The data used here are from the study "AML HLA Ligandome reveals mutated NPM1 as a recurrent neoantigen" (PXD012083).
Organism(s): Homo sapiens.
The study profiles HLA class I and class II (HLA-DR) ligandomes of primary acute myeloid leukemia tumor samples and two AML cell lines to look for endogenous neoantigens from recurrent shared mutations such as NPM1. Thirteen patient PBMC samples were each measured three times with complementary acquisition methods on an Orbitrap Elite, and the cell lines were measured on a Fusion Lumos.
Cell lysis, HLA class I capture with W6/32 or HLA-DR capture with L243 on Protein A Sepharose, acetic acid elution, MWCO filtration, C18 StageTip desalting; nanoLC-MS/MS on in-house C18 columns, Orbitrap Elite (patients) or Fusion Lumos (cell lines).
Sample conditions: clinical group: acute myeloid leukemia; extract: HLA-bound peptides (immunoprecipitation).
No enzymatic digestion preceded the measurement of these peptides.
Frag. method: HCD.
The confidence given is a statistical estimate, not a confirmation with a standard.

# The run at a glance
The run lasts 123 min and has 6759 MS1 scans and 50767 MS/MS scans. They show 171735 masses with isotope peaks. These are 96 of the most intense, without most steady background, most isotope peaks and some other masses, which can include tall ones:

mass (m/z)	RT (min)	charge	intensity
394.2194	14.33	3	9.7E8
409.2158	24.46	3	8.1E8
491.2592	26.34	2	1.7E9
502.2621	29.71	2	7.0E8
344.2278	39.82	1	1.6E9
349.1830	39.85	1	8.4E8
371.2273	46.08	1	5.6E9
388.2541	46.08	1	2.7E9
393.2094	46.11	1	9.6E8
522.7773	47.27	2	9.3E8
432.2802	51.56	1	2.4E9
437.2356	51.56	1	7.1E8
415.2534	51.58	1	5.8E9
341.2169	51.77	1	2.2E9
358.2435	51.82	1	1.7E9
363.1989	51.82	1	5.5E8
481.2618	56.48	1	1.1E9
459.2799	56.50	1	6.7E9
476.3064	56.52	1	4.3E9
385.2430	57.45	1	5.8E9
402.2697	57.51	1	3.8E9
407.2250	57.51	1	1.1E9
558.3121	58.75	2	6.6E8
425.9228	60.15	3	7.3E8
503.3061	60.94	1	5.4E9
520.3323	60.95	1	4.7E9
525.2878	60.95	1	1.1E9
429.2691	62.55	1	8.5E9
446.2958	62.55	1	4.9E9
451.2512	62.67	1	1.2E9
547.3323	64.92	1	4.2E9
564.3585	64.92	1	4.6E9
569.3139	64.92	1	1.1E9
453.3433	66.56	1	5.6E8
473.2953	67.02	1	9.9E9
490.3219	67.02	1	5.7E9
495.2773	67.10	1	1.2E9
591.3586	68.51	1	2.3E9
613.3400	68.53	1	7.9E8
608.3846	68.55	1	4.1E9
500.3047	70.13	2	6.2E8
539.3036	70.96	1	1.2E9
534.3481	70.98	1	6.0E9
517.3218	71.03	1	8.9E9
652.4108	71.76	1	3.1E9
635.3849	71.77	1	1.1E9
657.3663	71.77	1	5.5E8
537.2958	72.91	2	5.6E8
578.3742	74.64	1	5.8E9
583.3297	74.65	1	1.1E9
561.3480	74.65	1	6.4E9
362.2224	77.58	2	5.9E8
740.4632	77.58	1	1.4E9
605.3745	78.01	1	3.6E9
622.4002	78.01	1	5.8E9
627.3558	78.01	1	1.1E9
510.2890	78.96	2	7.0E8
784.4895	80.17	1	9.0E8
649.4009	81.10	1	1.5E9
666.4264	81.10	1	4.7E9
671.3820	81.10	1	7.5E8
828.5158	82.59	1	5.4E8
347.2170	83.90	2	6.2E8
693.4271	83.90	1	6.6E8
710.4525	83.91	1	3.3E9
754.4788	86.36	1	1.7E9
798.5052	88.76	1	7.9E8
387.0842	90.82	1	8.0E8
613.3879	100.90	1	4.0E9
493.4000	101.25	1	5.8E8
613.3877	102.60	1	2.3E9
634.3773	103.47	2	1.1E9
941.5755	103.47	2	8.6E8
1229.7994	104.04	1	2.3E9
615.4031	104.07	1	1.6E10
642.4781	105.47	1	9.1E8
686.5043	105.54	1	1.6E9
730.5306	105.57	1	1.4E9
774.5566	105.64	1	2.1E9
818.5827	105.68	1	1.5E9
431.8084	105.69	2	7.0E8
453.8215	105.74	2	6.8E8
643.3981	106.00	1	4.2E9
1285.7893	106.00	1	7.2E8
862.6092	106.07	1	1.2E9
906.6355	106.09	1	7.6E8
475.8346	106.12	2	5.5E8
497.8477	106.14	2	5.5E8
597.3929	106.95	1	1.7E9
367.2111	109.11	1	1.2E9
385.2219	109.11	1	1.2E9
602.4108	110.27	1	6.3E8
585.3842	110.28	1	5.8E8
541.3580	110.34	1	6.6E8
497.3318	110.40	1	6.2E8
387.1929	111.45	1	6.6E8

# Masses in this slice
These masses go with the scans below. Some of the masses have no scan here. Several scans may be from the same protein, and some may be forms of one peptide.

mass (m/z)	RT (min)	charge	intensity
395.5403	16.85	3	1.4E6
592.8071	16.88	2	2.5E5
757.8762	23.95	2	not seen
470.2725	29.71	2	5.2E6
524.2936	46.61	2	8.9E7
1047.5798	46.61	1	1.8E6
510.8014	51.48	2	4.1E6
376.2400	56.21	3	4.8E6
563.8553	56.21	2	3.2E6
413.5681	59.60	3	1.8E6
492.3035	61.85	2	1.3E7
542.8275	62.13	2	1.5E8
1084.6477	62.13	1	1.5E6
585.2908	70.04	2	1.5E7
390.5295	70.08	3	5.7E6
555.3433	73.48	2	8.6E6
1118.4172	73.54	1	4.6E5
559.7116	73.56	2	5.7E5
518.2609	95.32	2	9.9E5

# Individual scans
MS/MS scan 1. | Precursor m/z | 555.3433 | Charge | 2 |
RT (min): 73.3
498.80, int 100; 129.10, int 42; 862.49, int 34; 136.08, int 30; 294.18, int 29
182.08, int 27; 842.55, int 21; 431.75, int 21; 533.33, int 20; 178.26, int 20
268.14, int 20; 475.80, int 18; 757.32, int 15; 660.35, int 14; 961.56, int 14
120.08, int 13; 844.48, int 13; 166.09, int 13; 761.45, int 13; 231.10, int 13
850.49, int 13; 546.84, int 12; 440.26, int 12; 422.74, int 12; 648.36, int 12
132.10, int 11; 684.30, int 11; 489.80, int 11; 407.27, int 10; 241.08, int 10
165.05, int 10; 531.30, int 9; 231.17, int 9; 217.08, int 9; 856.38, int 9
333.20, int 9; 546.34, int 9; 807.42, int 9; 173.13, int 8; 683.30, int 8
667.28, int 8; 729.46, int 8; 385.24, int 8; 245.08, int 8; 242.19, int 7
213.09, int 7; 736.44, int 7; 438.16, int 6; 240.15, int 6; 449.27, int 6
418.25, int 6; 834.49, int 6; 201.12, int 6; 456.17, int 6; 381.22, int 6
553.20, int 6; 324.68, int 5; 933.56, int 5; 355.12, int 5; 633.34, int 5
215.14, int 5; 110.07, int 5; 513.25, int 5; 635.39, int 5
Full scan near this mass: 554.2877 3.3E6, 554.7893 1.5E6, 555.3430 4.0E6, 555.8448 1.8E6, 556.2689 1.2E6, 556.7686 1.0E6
Marked peaks: 132.10 (y1 +L), 231.17 (y2 +V), 729.46 (y6), 842.55 (y7 +L), 268.14 (b2 +(-17.03)-QR), 381.22 (b3 +L), 333.20 (b5^2 +QR), 440.26 (b7^2 +LT), 489.80 (b8^2 +V), 648.36 (b5-NH3), 324.68 (b5-NH3^2), 761.45 (b6-NH3), 862.49 (b7-NH3), 431.75 (b7-NH3^2), 961.56 (b8-NH3), 240.15 (a2), 546.34 (p-H2O^2), 546.84 (p-H2O^2 iso1)
Proposed peptide: (-17.03)-QRLQRLTVL (almost certain, 99%)
From: Lysosomal-trafficking regulator (LYST, Q99698)

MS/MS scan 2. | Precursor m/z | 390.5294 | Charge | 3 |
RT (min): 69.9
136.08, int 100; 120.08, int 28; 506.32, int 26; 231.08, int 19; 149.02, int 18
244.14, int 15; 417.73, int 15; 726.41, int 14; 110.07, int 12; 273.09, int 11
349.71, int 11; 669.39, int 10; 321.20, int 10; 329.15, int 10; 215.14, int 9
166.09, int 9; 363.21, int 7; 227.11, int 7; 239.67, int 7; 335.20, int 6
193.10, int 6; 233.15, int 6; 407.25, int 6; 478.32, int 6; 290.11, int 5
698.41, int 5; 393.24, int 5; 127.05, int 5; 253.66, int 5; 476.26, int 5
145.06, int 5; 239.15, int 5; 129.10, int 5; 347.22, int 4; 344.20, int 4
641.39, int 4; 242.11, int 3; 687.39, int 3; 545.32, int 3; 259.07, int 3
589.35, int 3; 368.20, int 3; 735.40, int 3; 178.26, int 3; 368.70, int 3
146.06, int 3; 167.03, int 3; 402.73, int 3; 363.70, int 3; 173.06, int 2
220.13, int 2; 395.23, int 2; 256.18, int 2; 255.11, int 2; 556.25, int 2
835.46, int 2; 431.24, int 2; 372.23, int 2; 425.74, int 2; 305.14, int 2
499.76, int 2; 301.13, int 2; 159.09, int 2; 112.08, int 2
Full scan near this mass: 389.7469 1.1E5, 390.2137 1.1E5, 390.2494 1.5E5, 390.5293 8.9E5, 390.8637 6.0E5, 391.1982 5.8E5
Marked peaks: 166.09 (y1 +F), 329.15 (y2 +Y), 735.40 (y5 +RIH), 368.20 (y5^2), 417.73 (y6^2 +V), 173.06 (b2 +DG), 145.06 (a2), 407.25 (int RIH), 476.26 (int GYVR), 506.32 (int VRIH), 110.07 (imm H), 120.08 (imm F), 136.08 (imm Y)
Proposed peptide: DGYVRIHYF (almost certain, 98%)
From: Eukaryotic translation initiation factor 3 subunit I (EIF3I, Q13347)

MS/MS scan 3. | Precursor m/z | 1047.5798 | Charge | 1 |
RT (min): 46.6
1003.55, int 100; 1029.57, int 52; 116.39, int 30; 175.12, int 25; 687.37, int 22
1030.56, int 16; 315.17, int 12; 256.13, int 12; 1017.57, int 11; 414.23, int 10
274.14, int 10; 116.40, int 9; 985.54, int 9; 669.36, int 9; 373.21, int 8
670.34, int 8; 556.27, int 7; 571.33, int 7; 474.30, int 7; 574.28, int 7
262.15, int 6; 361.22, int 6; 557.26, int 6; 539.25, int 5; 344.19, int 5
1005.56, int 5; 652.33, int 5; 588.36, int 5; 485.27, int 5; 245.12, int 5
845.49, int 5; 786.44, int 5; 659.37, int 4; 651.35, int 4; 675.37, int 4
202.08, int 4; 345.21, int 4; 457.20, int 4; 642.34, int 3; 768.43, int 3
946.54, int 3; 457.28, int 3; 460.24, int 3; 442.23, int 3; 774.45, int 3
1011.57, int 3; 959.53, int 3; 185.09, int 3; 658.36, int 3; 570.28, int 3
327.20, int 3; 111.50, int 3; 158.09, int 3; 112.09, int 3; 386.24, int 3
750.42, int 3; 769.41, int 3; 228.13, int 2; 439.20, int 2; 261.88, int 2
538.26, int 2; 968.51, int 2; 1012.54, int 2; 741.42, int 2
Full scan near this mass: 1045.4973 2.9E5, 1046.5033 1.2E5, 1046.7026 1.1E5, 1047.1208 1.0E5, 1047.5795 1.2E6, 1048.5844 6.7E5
Marked peaks: 175.12 (y1 +R), 262.15 (y2 +S), 361.22 (y3 +V), 474.30 (y4 +I), 946.54 (y9), 574.28 (b6), 687.37 (b7 +I), 786.44 (b8 +V), 556.27 (b6-H2O), 557.26 (b6-NH3), 669.36 (b7-H2O), 670.34 (b7-NH3), 768.43 (b8-H2O), 769.41 (b8-NH3), 659.37 (a7), 1029.57 (p-H2O), 1030.56 (p-NH3), 315.17 (int NSL), 112.09 (imm R-NH3)
Proposed peptide: TNSLGTIVSR (almost certain, 99%)
From: Contactin-3 (CNTN3, Q9P232)

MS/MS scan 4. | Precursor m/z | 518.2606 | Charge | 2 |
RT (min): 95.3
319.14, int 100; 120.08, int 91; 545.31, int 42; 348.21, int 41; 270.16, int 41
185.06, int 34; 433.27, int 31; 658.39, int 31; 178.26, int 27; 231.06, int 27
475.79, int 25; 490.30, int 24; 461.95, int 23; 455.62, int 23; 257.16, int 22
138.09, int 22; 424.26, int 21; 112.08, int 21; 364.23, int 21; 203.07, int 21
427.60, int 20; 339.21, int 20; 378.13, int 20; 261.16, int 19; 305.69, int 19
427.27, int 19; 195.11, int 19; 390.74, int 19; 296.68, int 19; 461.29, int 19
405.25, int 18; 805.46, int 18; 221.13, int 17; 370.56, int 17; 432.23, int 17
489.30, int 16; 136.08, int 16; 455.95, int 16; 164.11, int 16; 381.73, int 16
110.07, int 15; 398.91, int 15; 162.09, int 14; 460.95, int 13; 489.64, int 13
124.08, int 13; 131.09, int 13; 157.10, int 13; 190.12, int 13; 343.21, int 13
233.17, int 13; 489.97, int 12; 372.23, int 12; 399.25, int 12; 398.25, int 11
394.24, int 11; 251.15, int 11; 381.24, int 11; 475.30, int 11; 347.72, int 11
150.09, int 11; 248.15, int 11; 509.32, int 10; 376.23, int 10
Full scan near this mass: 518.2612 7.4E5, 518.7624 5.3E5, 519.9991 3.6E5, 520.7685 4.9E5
Marked peaks: 319.14 (y2 +HY), 432.23 (y3 +I), 545.31 (y4 +L), 658.39 (y5 +L), 805.46 (y6 +F), 231.06 (b2 +DD), 378.13 (b3 +F), 203.07 (a2), 364.23 (int LIH), 110.07 (imm H), 120.08 (imm F), 136.08 (imm Y)
Proposed peptide: DDFLLIHY (almost certain, 99%)
From: E3 ubiquitin-protein ligase RNF144A (RNF144A, P50876)

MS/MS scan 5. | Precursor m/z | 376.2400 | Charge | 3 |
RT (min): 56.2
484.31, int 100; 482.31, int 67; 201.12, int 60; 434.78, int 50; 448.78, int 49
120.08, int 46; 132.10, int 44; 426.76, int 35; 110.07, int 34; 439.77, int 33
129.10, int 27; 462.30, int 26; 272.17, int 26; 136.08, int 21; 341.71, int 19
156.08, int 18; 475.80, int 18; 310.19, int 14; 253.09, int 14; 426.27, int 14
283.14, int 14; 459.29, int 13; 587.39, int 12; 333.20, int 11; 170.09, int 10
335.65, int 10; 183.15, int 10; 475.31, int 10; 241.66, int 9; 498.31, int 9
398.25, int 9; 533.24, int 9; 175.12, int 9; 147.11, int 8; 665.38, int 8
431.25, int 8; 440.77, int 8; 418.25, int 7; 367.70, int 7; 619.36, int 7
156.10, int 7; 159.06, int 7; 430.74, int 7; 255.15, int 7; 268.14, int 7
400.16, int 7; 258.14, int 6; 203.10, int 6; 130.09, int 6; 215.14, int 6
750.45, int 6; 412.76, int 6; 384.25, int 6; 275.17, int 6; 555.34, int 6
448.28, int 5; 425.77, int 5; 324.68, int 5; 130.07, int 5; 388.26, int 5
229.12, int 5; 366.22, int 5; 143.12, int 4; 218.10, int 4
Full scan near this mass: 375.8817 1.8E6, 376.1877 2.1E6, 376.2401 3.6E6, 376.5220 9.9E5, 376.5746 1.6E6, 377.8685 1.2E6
Against scan 1, the neutral mass is about 17.03 Da heavier. Shared peaks include that scan's y1. Shifted by that mass, divided by the ion's charge: that scan's b3 to 398.25, b5^2 to 341.71, b7^2 to 448.78, b8^2 to 498.31.
Marked peaks: 132.10 (y1 +L), 398.25 (b3 +QRL), 341.71 (b5^2 +QR), 448.78 (b7^2 +LT), 498.31 (b8^2 +V), 268.14 (b2-NH3), 255.15 (b4-NH3^2), 665.38 (b5-NH3), 333.20 (b5-NH3^2), 439.77 (b7-H2O^2)
Proposed peptide: QRLQRLTVL (highly likely, 95%)
From: Lysosomal-trafficking regulator (LYST, Q99698)
Probably mixed in: DIFYKAIQK (3+), giving 147.11 (y1), 229.12 (b2), 275.17 (y2), 388.26 (y3), 459.29 (y4), 587.39 (y5), 750.45 (y6)

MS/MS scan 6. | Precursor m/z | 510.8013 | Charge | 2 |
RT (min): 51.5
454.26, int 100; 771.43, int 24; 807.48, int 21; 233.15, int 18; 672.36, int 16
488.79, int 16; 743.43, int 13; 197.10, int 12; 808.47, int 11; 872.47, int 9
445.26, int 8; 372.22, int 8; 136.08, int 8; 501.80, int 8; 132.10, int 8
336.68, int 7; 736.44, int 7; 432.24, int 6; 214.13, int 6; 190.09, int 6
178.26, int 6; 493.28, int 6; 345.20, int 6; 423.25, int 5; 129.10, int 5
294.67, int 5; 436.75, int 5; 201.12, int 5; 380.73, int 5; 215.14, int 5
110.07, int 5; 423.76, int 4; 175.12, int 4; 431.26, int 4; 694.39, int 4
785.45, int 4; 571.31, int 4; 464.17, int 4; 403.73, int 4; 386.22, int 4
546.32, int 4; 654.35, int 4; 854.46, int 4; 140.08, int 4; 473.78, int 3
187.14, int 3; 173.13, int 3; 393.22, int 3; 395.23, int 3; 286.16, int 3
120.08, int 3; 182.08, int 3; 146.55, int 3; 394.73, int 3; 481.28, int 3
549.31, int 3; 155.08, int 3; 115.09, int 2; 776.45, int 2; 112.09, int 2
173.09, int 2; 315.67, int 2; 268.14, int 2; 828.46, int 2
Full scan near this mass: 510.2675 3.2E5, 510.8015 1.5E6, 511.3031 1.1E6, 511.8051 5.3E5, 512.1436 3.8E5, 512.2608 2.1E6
Marked peaks: 132.10 (y1 +L), 233.15 (y2 +T), 736.44 (y6), 807.48 (y7 +A), 214.13 (b2 +GR), 294.67 (b5^2 +AFR), 345.20 (b6^2 +T), 394.73 (b7^2 +V), 445.26 (b8^2 +T), 215.14 (y2-H2O), 395.23 (y7-H2O^2), 473.78 (y8-NH3^2), 197.10 (b2-NH3), 268.14 (b3-NH3), 571.31 (b5-NH3), 286.16 (b5-NH3^2), 672.36 (b6-NH3), 336.68 (b6-NH3^2), 771.43 (b7-NH3), 386.22 (b7-NH3^2), 872.47 (b8-NH3), 436.75 (b8-NH3^2), 501.80 (p-H2O^2), 173.13 (int TV-CO), 201.12 (int TV), 112.09 (imm R-NH3), 120.08 (imm F)
Proposed peptide: GRAFRTVTL (almost certain, 99%)
From: Transcriptional repressor CTCF (CTCF, P49711)

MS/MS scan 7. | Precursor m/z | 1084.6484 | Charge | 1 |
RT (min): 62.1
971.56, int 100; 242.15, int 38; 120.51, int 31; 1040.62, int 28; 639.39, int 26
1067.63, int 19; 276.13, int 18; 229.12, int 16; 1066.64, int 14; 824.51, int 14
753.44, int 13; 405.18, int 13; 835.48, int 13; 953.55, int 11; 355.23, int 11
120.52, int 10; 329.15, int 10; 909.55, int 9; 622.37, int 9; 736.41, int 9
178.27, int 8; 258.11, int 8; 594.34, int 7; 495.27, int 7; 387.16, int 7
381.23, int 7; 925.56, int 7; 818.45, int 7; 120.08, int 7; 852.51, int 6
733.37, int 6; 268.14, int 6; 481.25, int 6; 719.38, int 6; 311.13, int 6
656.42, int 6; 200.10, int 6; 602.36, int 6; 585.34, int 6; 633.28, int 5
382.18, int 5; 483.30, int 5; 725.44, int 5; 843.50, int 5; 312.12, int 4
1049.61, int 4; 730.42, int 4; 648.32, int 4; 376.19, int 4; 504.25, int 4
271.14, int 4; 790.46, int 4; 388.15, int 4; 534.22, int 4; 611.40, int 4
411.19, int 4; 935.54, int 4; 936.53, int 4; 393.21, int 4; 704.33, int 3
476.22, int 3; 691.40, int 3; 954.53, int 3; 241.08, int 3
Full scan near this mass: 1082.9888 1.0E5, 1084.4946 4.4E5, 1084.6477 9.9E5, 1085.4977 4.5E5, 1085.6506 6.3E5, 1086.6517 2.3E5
Marked peaks: 602.36 (y5), 730.42 (y6 +Q), 843.50 (y7 +I), 971.56 (y8 +Q), 242.15 (b2 +LQ), 355.23 (b3 +I), 639.39 (b5 +QR), 753.44 (b6 +N), 852.51 (b7 +V), 953.55 (b8 +T), 585.34 (y5-NH3), 954.53 (y8-NH3), 622.37 (b5-NH3), 736.41 (b6-NH3), 835.48 (b7-NH3), 935.54 (b8-H2O), 936.53 (b8-NH3), 611.40 (a5), 824.51 (a7), 925.56 (a8), 1066.64 (p-H2O), 1067.63 (p-NH3)
Proposed peptide: LQIQRNVTL (almost certain, 99%)
From: Insulin-induced gene 1 protein (INSIG1, O15503) (or a close relative)

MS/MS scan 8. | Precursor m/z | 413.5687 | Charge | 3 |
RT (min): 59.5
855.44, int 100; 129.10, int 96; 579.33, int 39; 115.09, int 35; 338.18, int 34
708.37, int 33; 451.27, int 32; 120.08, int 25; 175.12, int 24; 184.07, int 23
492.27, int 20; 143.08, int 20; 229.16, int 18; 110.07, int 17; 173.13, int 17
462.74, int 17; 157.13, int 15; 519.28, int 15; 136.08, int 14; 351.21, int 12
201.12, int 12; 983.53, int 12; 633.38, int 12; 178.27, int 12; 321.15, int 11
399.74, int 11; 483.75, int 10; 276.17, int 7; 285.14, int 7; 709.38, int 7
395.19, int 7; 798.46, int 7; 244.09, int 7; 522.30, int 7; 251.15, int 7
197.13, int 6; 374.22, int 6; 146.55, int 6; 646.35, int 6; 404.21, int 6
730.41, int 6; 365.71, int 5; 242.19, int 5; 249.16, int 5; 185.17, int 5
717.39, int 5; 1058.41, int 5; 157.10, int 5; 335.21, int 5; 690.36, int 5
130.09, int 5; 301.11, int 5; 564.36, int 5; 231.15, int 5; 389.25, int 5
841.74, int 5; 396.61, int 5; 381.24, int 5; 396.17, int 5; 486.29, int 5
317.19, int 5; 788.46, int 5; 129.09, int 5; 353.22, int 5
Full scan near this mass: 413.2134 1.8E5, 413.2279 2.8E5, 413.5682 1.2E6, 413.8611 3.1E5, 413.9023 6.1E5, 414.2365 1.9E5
Marked peaks: 175.12 (y1 +R), 338.18 (y2 +Y), 451.27 (y3 +I), 522.30 (y4 +A), 579.33 (y5 +G), 708.37 (y6 +E), 855.44 (y7 +F), 983.53 (y8 +K), 492.27 (y8^2), 143.08 (b2 +AA), 717.39 (b7), 321.15 (y2-NH3), 690.36 (y6-H2O), 483.75 (y8-NH3^2), 115.09 (a2), 242.19 (int IK), 276.17 (int KF), 389.25 (int IKF), 120.08 (imm F), 136.08 (imm Y)
Proposed peptide: AAIKFEGAIYR (almost certain, 99%)
From: Trifunctional purine biosynthetic protein adenosine-3 (GART, P22102)

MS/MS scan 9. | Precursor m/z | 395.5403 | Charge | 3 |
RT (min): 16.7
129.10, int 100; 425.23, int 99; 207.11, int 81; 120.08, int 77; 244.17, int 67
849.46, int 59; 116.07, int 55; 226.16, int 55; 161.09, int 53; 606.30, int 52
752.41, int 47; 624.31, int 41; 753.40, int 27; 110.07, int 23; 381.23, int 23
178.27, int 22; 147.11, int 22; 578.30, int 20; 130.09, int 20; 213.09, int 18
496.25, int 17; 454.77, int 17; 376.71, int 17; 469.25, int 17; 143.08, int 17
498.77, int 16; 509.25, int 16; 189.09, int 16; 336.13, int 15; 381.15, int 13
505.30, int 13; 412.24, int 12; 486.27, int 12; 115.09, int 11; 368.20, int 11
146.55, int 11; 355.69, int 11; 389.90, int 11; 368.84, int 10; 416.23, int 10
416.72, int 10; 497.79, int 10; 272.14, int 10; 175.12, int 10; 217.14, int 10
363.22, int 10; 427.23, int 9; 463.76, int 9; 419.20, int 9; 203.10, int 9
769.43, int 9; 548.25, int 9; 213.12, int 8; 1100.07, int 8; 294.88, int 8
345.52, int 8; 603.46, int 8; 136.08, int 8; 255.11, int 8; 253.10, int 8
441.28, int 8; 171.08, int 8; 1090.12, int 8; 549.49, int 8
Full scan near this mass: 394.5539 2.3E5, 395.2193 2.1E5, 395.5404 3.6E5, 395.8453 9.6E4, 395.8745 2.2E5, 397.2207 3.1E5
Marked peaks: 147.11 (y1 +K), 244.17 (y2 +P), 381.23 (y3 +H), 496.25 (y4 +D), 624.31 (y5 +Q), 752.41 (y6 +K), 376.71 (y6^2), 849.46 (y7 +P), 425.23 (y7^2), 498.77 (y8^2 +F), 189.09 (b2 +TS), 129.10 (y1-H2O), 130.09 (y1-NH3), 226.16 (y2-H2O), 363.22 (y3-H2O), 606.30 (y5-H2O), 416.23 (y7-H2O^2), 416.72 (y7-NH3^2), 171.08 (b2-H2O), 161.09 (a2), 253.10 (int DH), 381.15 (int QDH), 509.25 (int KQDH), 110.07 (imm H), 120.08 (imm F)
Proposed peptide: TSFPKQDHPK (almost certain, 99%)
From: Lysosomal-trafficking regulator (LYST, Q99698)

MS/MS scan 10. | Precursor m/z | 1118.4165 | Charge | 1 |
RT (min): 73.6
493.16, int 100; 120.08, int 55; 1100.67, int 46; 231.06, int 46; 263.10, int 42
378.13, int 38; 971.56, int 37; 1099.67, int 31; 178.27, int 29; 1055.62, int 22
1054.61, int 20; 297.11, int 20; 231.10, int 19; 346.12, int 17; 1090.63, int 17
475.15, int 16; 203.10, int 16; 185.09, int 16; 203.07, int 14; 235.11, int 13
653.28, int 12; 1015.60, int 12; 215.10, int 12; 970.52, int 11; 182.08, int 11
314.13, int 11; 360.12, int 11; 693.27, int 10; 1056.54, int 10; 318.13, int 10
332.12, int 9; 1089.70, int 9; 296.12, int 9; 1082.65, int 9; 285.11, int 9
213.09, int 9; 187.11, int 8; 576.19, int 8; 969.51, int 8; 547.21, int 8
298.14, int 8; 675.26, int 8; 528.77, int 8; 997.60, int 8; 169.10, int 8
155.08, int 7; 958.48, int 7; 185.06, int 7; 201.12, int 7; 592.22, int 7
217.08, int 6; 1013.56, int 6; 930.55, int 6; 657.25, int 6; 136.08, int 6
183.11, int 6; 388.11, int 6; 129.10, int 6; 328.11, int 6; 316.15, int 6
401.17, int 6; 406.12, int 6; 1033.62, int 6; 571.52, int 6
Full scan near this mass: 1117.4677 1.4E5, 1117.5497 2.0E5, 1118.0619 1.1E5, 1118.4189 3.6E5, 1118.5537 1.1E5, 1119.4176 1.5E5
Marked peaks: 182.08 (y1 +Y), 297.11 (y2 +D), 231.06 (b2 +DD), 378.13 (b3 +F), 493.16 (b4 +D), 592.22 (b5 +V), 693.27 (b6 +T), 475.15 (b4-H2O), 675.26 (b6-H2O), 203.07 (a2), 298.14 (int DVT-H2O), 316.15 (int DVT), 328.11 (int TED-H2O), 346.12 (int TED), 120.08 (imm F), 136.08 (imm Y)
Proposed peptide: DDFDVTEDY (almost certain, 99%)
From: Ribosome production factor 2 homolog (RPF2, Q9H7B2)

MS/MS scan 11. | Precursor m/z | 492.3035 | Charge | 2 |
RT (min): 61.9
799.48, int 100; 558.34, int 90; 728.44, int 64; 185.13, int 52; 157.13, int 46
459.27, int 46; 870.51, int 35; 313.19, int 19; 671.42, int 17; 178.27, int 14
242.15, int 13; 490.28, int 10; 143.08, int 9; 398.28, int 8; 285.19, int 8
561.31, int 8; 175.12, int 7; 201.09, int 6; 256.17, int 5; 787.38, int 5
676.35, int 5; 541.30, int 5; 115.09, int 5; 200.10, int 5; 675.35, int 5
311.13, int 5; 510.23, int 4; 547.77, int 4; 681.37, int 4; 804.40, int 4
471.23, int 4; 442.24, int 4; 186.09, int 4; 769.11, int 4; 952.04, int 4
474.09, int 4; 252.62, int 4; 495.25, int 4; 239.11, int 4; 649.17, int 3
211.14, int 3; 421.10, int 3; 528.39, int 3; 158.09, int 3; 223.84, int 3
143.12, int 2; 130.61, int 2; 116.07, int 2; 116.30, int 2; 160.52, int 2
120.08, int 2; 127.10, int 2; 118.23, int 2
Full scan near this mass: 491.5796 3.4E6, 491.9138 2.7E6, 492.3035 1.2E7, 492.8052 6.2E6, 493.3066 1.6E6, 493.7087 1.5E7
Marked peaks: 175.12 (y1 +R), 459.27 (y4 +GNL), 558.34 (y5 +V), 671.42 (y6 +I), 728.44 (y7 +G), 799.48 (y8 +A), 870.51 (y9 +A), 185.13 (b2 +LA), 256.17 (b3 +A), 313.19 (b4 +G), 158.09 (y1-NH3), 442.24 (y4-NH3), 541.30 (y5-NH3), 157.13 (a2), 285.19 (a4), 115.09 (int AA-CO), 143.08 (int AA), 200.10 (int AAG), 242.15 (int AGI)
Proposed peptide: LAAGIVGNLR (almost certain, 99%)
From: Trifunctional purine biosynthetic protein adenosine-3 (GART, P22102)

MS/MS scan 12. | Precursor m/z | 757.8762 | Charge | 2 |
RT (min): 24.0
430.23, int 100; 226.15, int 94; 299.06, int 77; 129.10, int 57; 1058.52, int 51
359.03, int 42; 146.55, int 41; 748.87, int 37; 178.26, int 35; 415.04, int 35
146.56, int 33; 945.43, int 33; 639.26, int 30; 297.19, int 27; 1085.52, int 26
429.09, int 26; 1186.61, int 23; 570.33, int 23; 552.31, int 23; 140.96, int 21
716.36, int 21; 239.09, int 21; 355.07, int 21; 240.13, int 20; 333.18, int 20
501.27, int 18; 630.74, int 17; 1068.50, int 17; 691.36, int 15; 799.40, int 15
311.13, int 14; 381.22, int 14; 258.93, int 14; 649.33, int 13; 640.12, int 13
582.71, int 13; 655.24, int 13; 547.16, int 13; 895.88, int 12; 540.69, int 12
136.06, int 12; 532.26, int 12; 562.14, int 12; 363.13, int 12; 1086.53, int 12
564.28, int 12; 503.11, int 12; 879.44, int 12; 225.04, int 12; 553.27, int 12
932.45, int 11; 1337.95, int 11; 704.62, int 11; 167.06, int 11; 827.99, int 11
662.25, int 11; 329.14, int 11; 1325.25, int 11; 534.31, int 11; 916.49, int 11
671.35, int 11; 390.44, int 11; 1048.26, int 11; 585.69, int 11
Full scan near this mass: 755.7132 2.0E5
Marked peaks: 333.18 (y3 +KAD), 430.23 (y4 +P), 501.27 (y5 +A), 716.36 (y7 +SQ), 945.43 (y9 +ND), 1058.52 (y10 +L), 1186.61 (y11 +K), 329.14 (b3 +EAQ), 570.33 (b5 +KL), 799.40 (b7 +ND), 1085.52 (b10 +SQA), 691.36 (b13^2 +PKA), 649.33 (y12-NH3^2), 311.13 (b3-H2O), 552.31 (b5-H2O), 1068.50 (b10-NH3), 748.87 (p-H2O^2), 297.19 (int APK)
Proposed peptide: EAQKLNDSQAPKAD (almost certain, 99%)
From: Immunoglobulin G-binding protein A (spa, P38507, Staphylococcus aureus), a common contaminant

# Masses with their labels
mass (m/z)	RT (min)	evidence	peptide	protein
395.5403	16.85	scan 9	TSFPKQDHPK	LYST
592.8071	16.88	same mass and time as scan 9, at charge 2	TSFPKQDHPK	LYST
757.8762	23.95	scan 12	EAQKLNDSQAPKAD	spa of Staphylococcus aureus, a contaminant
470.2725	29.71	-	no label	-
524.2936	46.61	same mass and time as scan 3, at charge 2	TNSLGTIVSR	CNTN3
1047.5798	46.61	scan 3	TNSLGTIVSR	CNTN3
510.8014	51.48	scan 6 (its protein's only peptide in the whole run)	GRAFRTVTL	CTCF (rests on one peptide)
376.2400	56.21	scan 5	QRLQRLTVL	LYST
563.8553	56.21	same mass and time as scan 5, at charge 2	QRLQRLTVL	LYST
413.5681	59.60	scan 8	AAIKFEGAIYR	GART
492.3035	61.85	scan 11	LAAGIVGNLR	GART
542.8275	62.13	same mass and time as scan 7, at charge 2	LQIQRNVTL	INSIG1 (or a close relative)
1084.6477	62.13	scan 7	LQIQRNVTL	INSIG1 (or a close relative)
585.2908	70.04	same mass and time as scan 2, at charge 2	DGYVRIHYF	EIF3I
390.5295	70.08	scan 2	DGYVRIHYF	EIF3I
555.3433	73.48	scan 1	(-17.03)-QRLQRLTVL	LYST
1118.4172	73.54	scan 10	DDFDVTEDY	RPF2
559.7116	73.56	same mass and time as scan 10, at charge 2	DDFDVTEDY	RPF2
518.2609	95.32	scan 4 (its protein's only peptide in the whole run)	DDFLLIHY	RNF144A (rests on one peptide)

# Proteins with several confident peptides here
- Scans 1, 5 and 9: 2 peptides of Lysosomal-trafficking regulator (LYST, Q99698). These scans cover residues 193-202 and 2641-2649 of its 3801 residues.
- Scans 8 and 11: 2 peptides of Trifunctional purine biosynthetic protein adenosine-3 (GART, P22102). These scans cover residues 78-87 and 408-418 of its 1010 residues.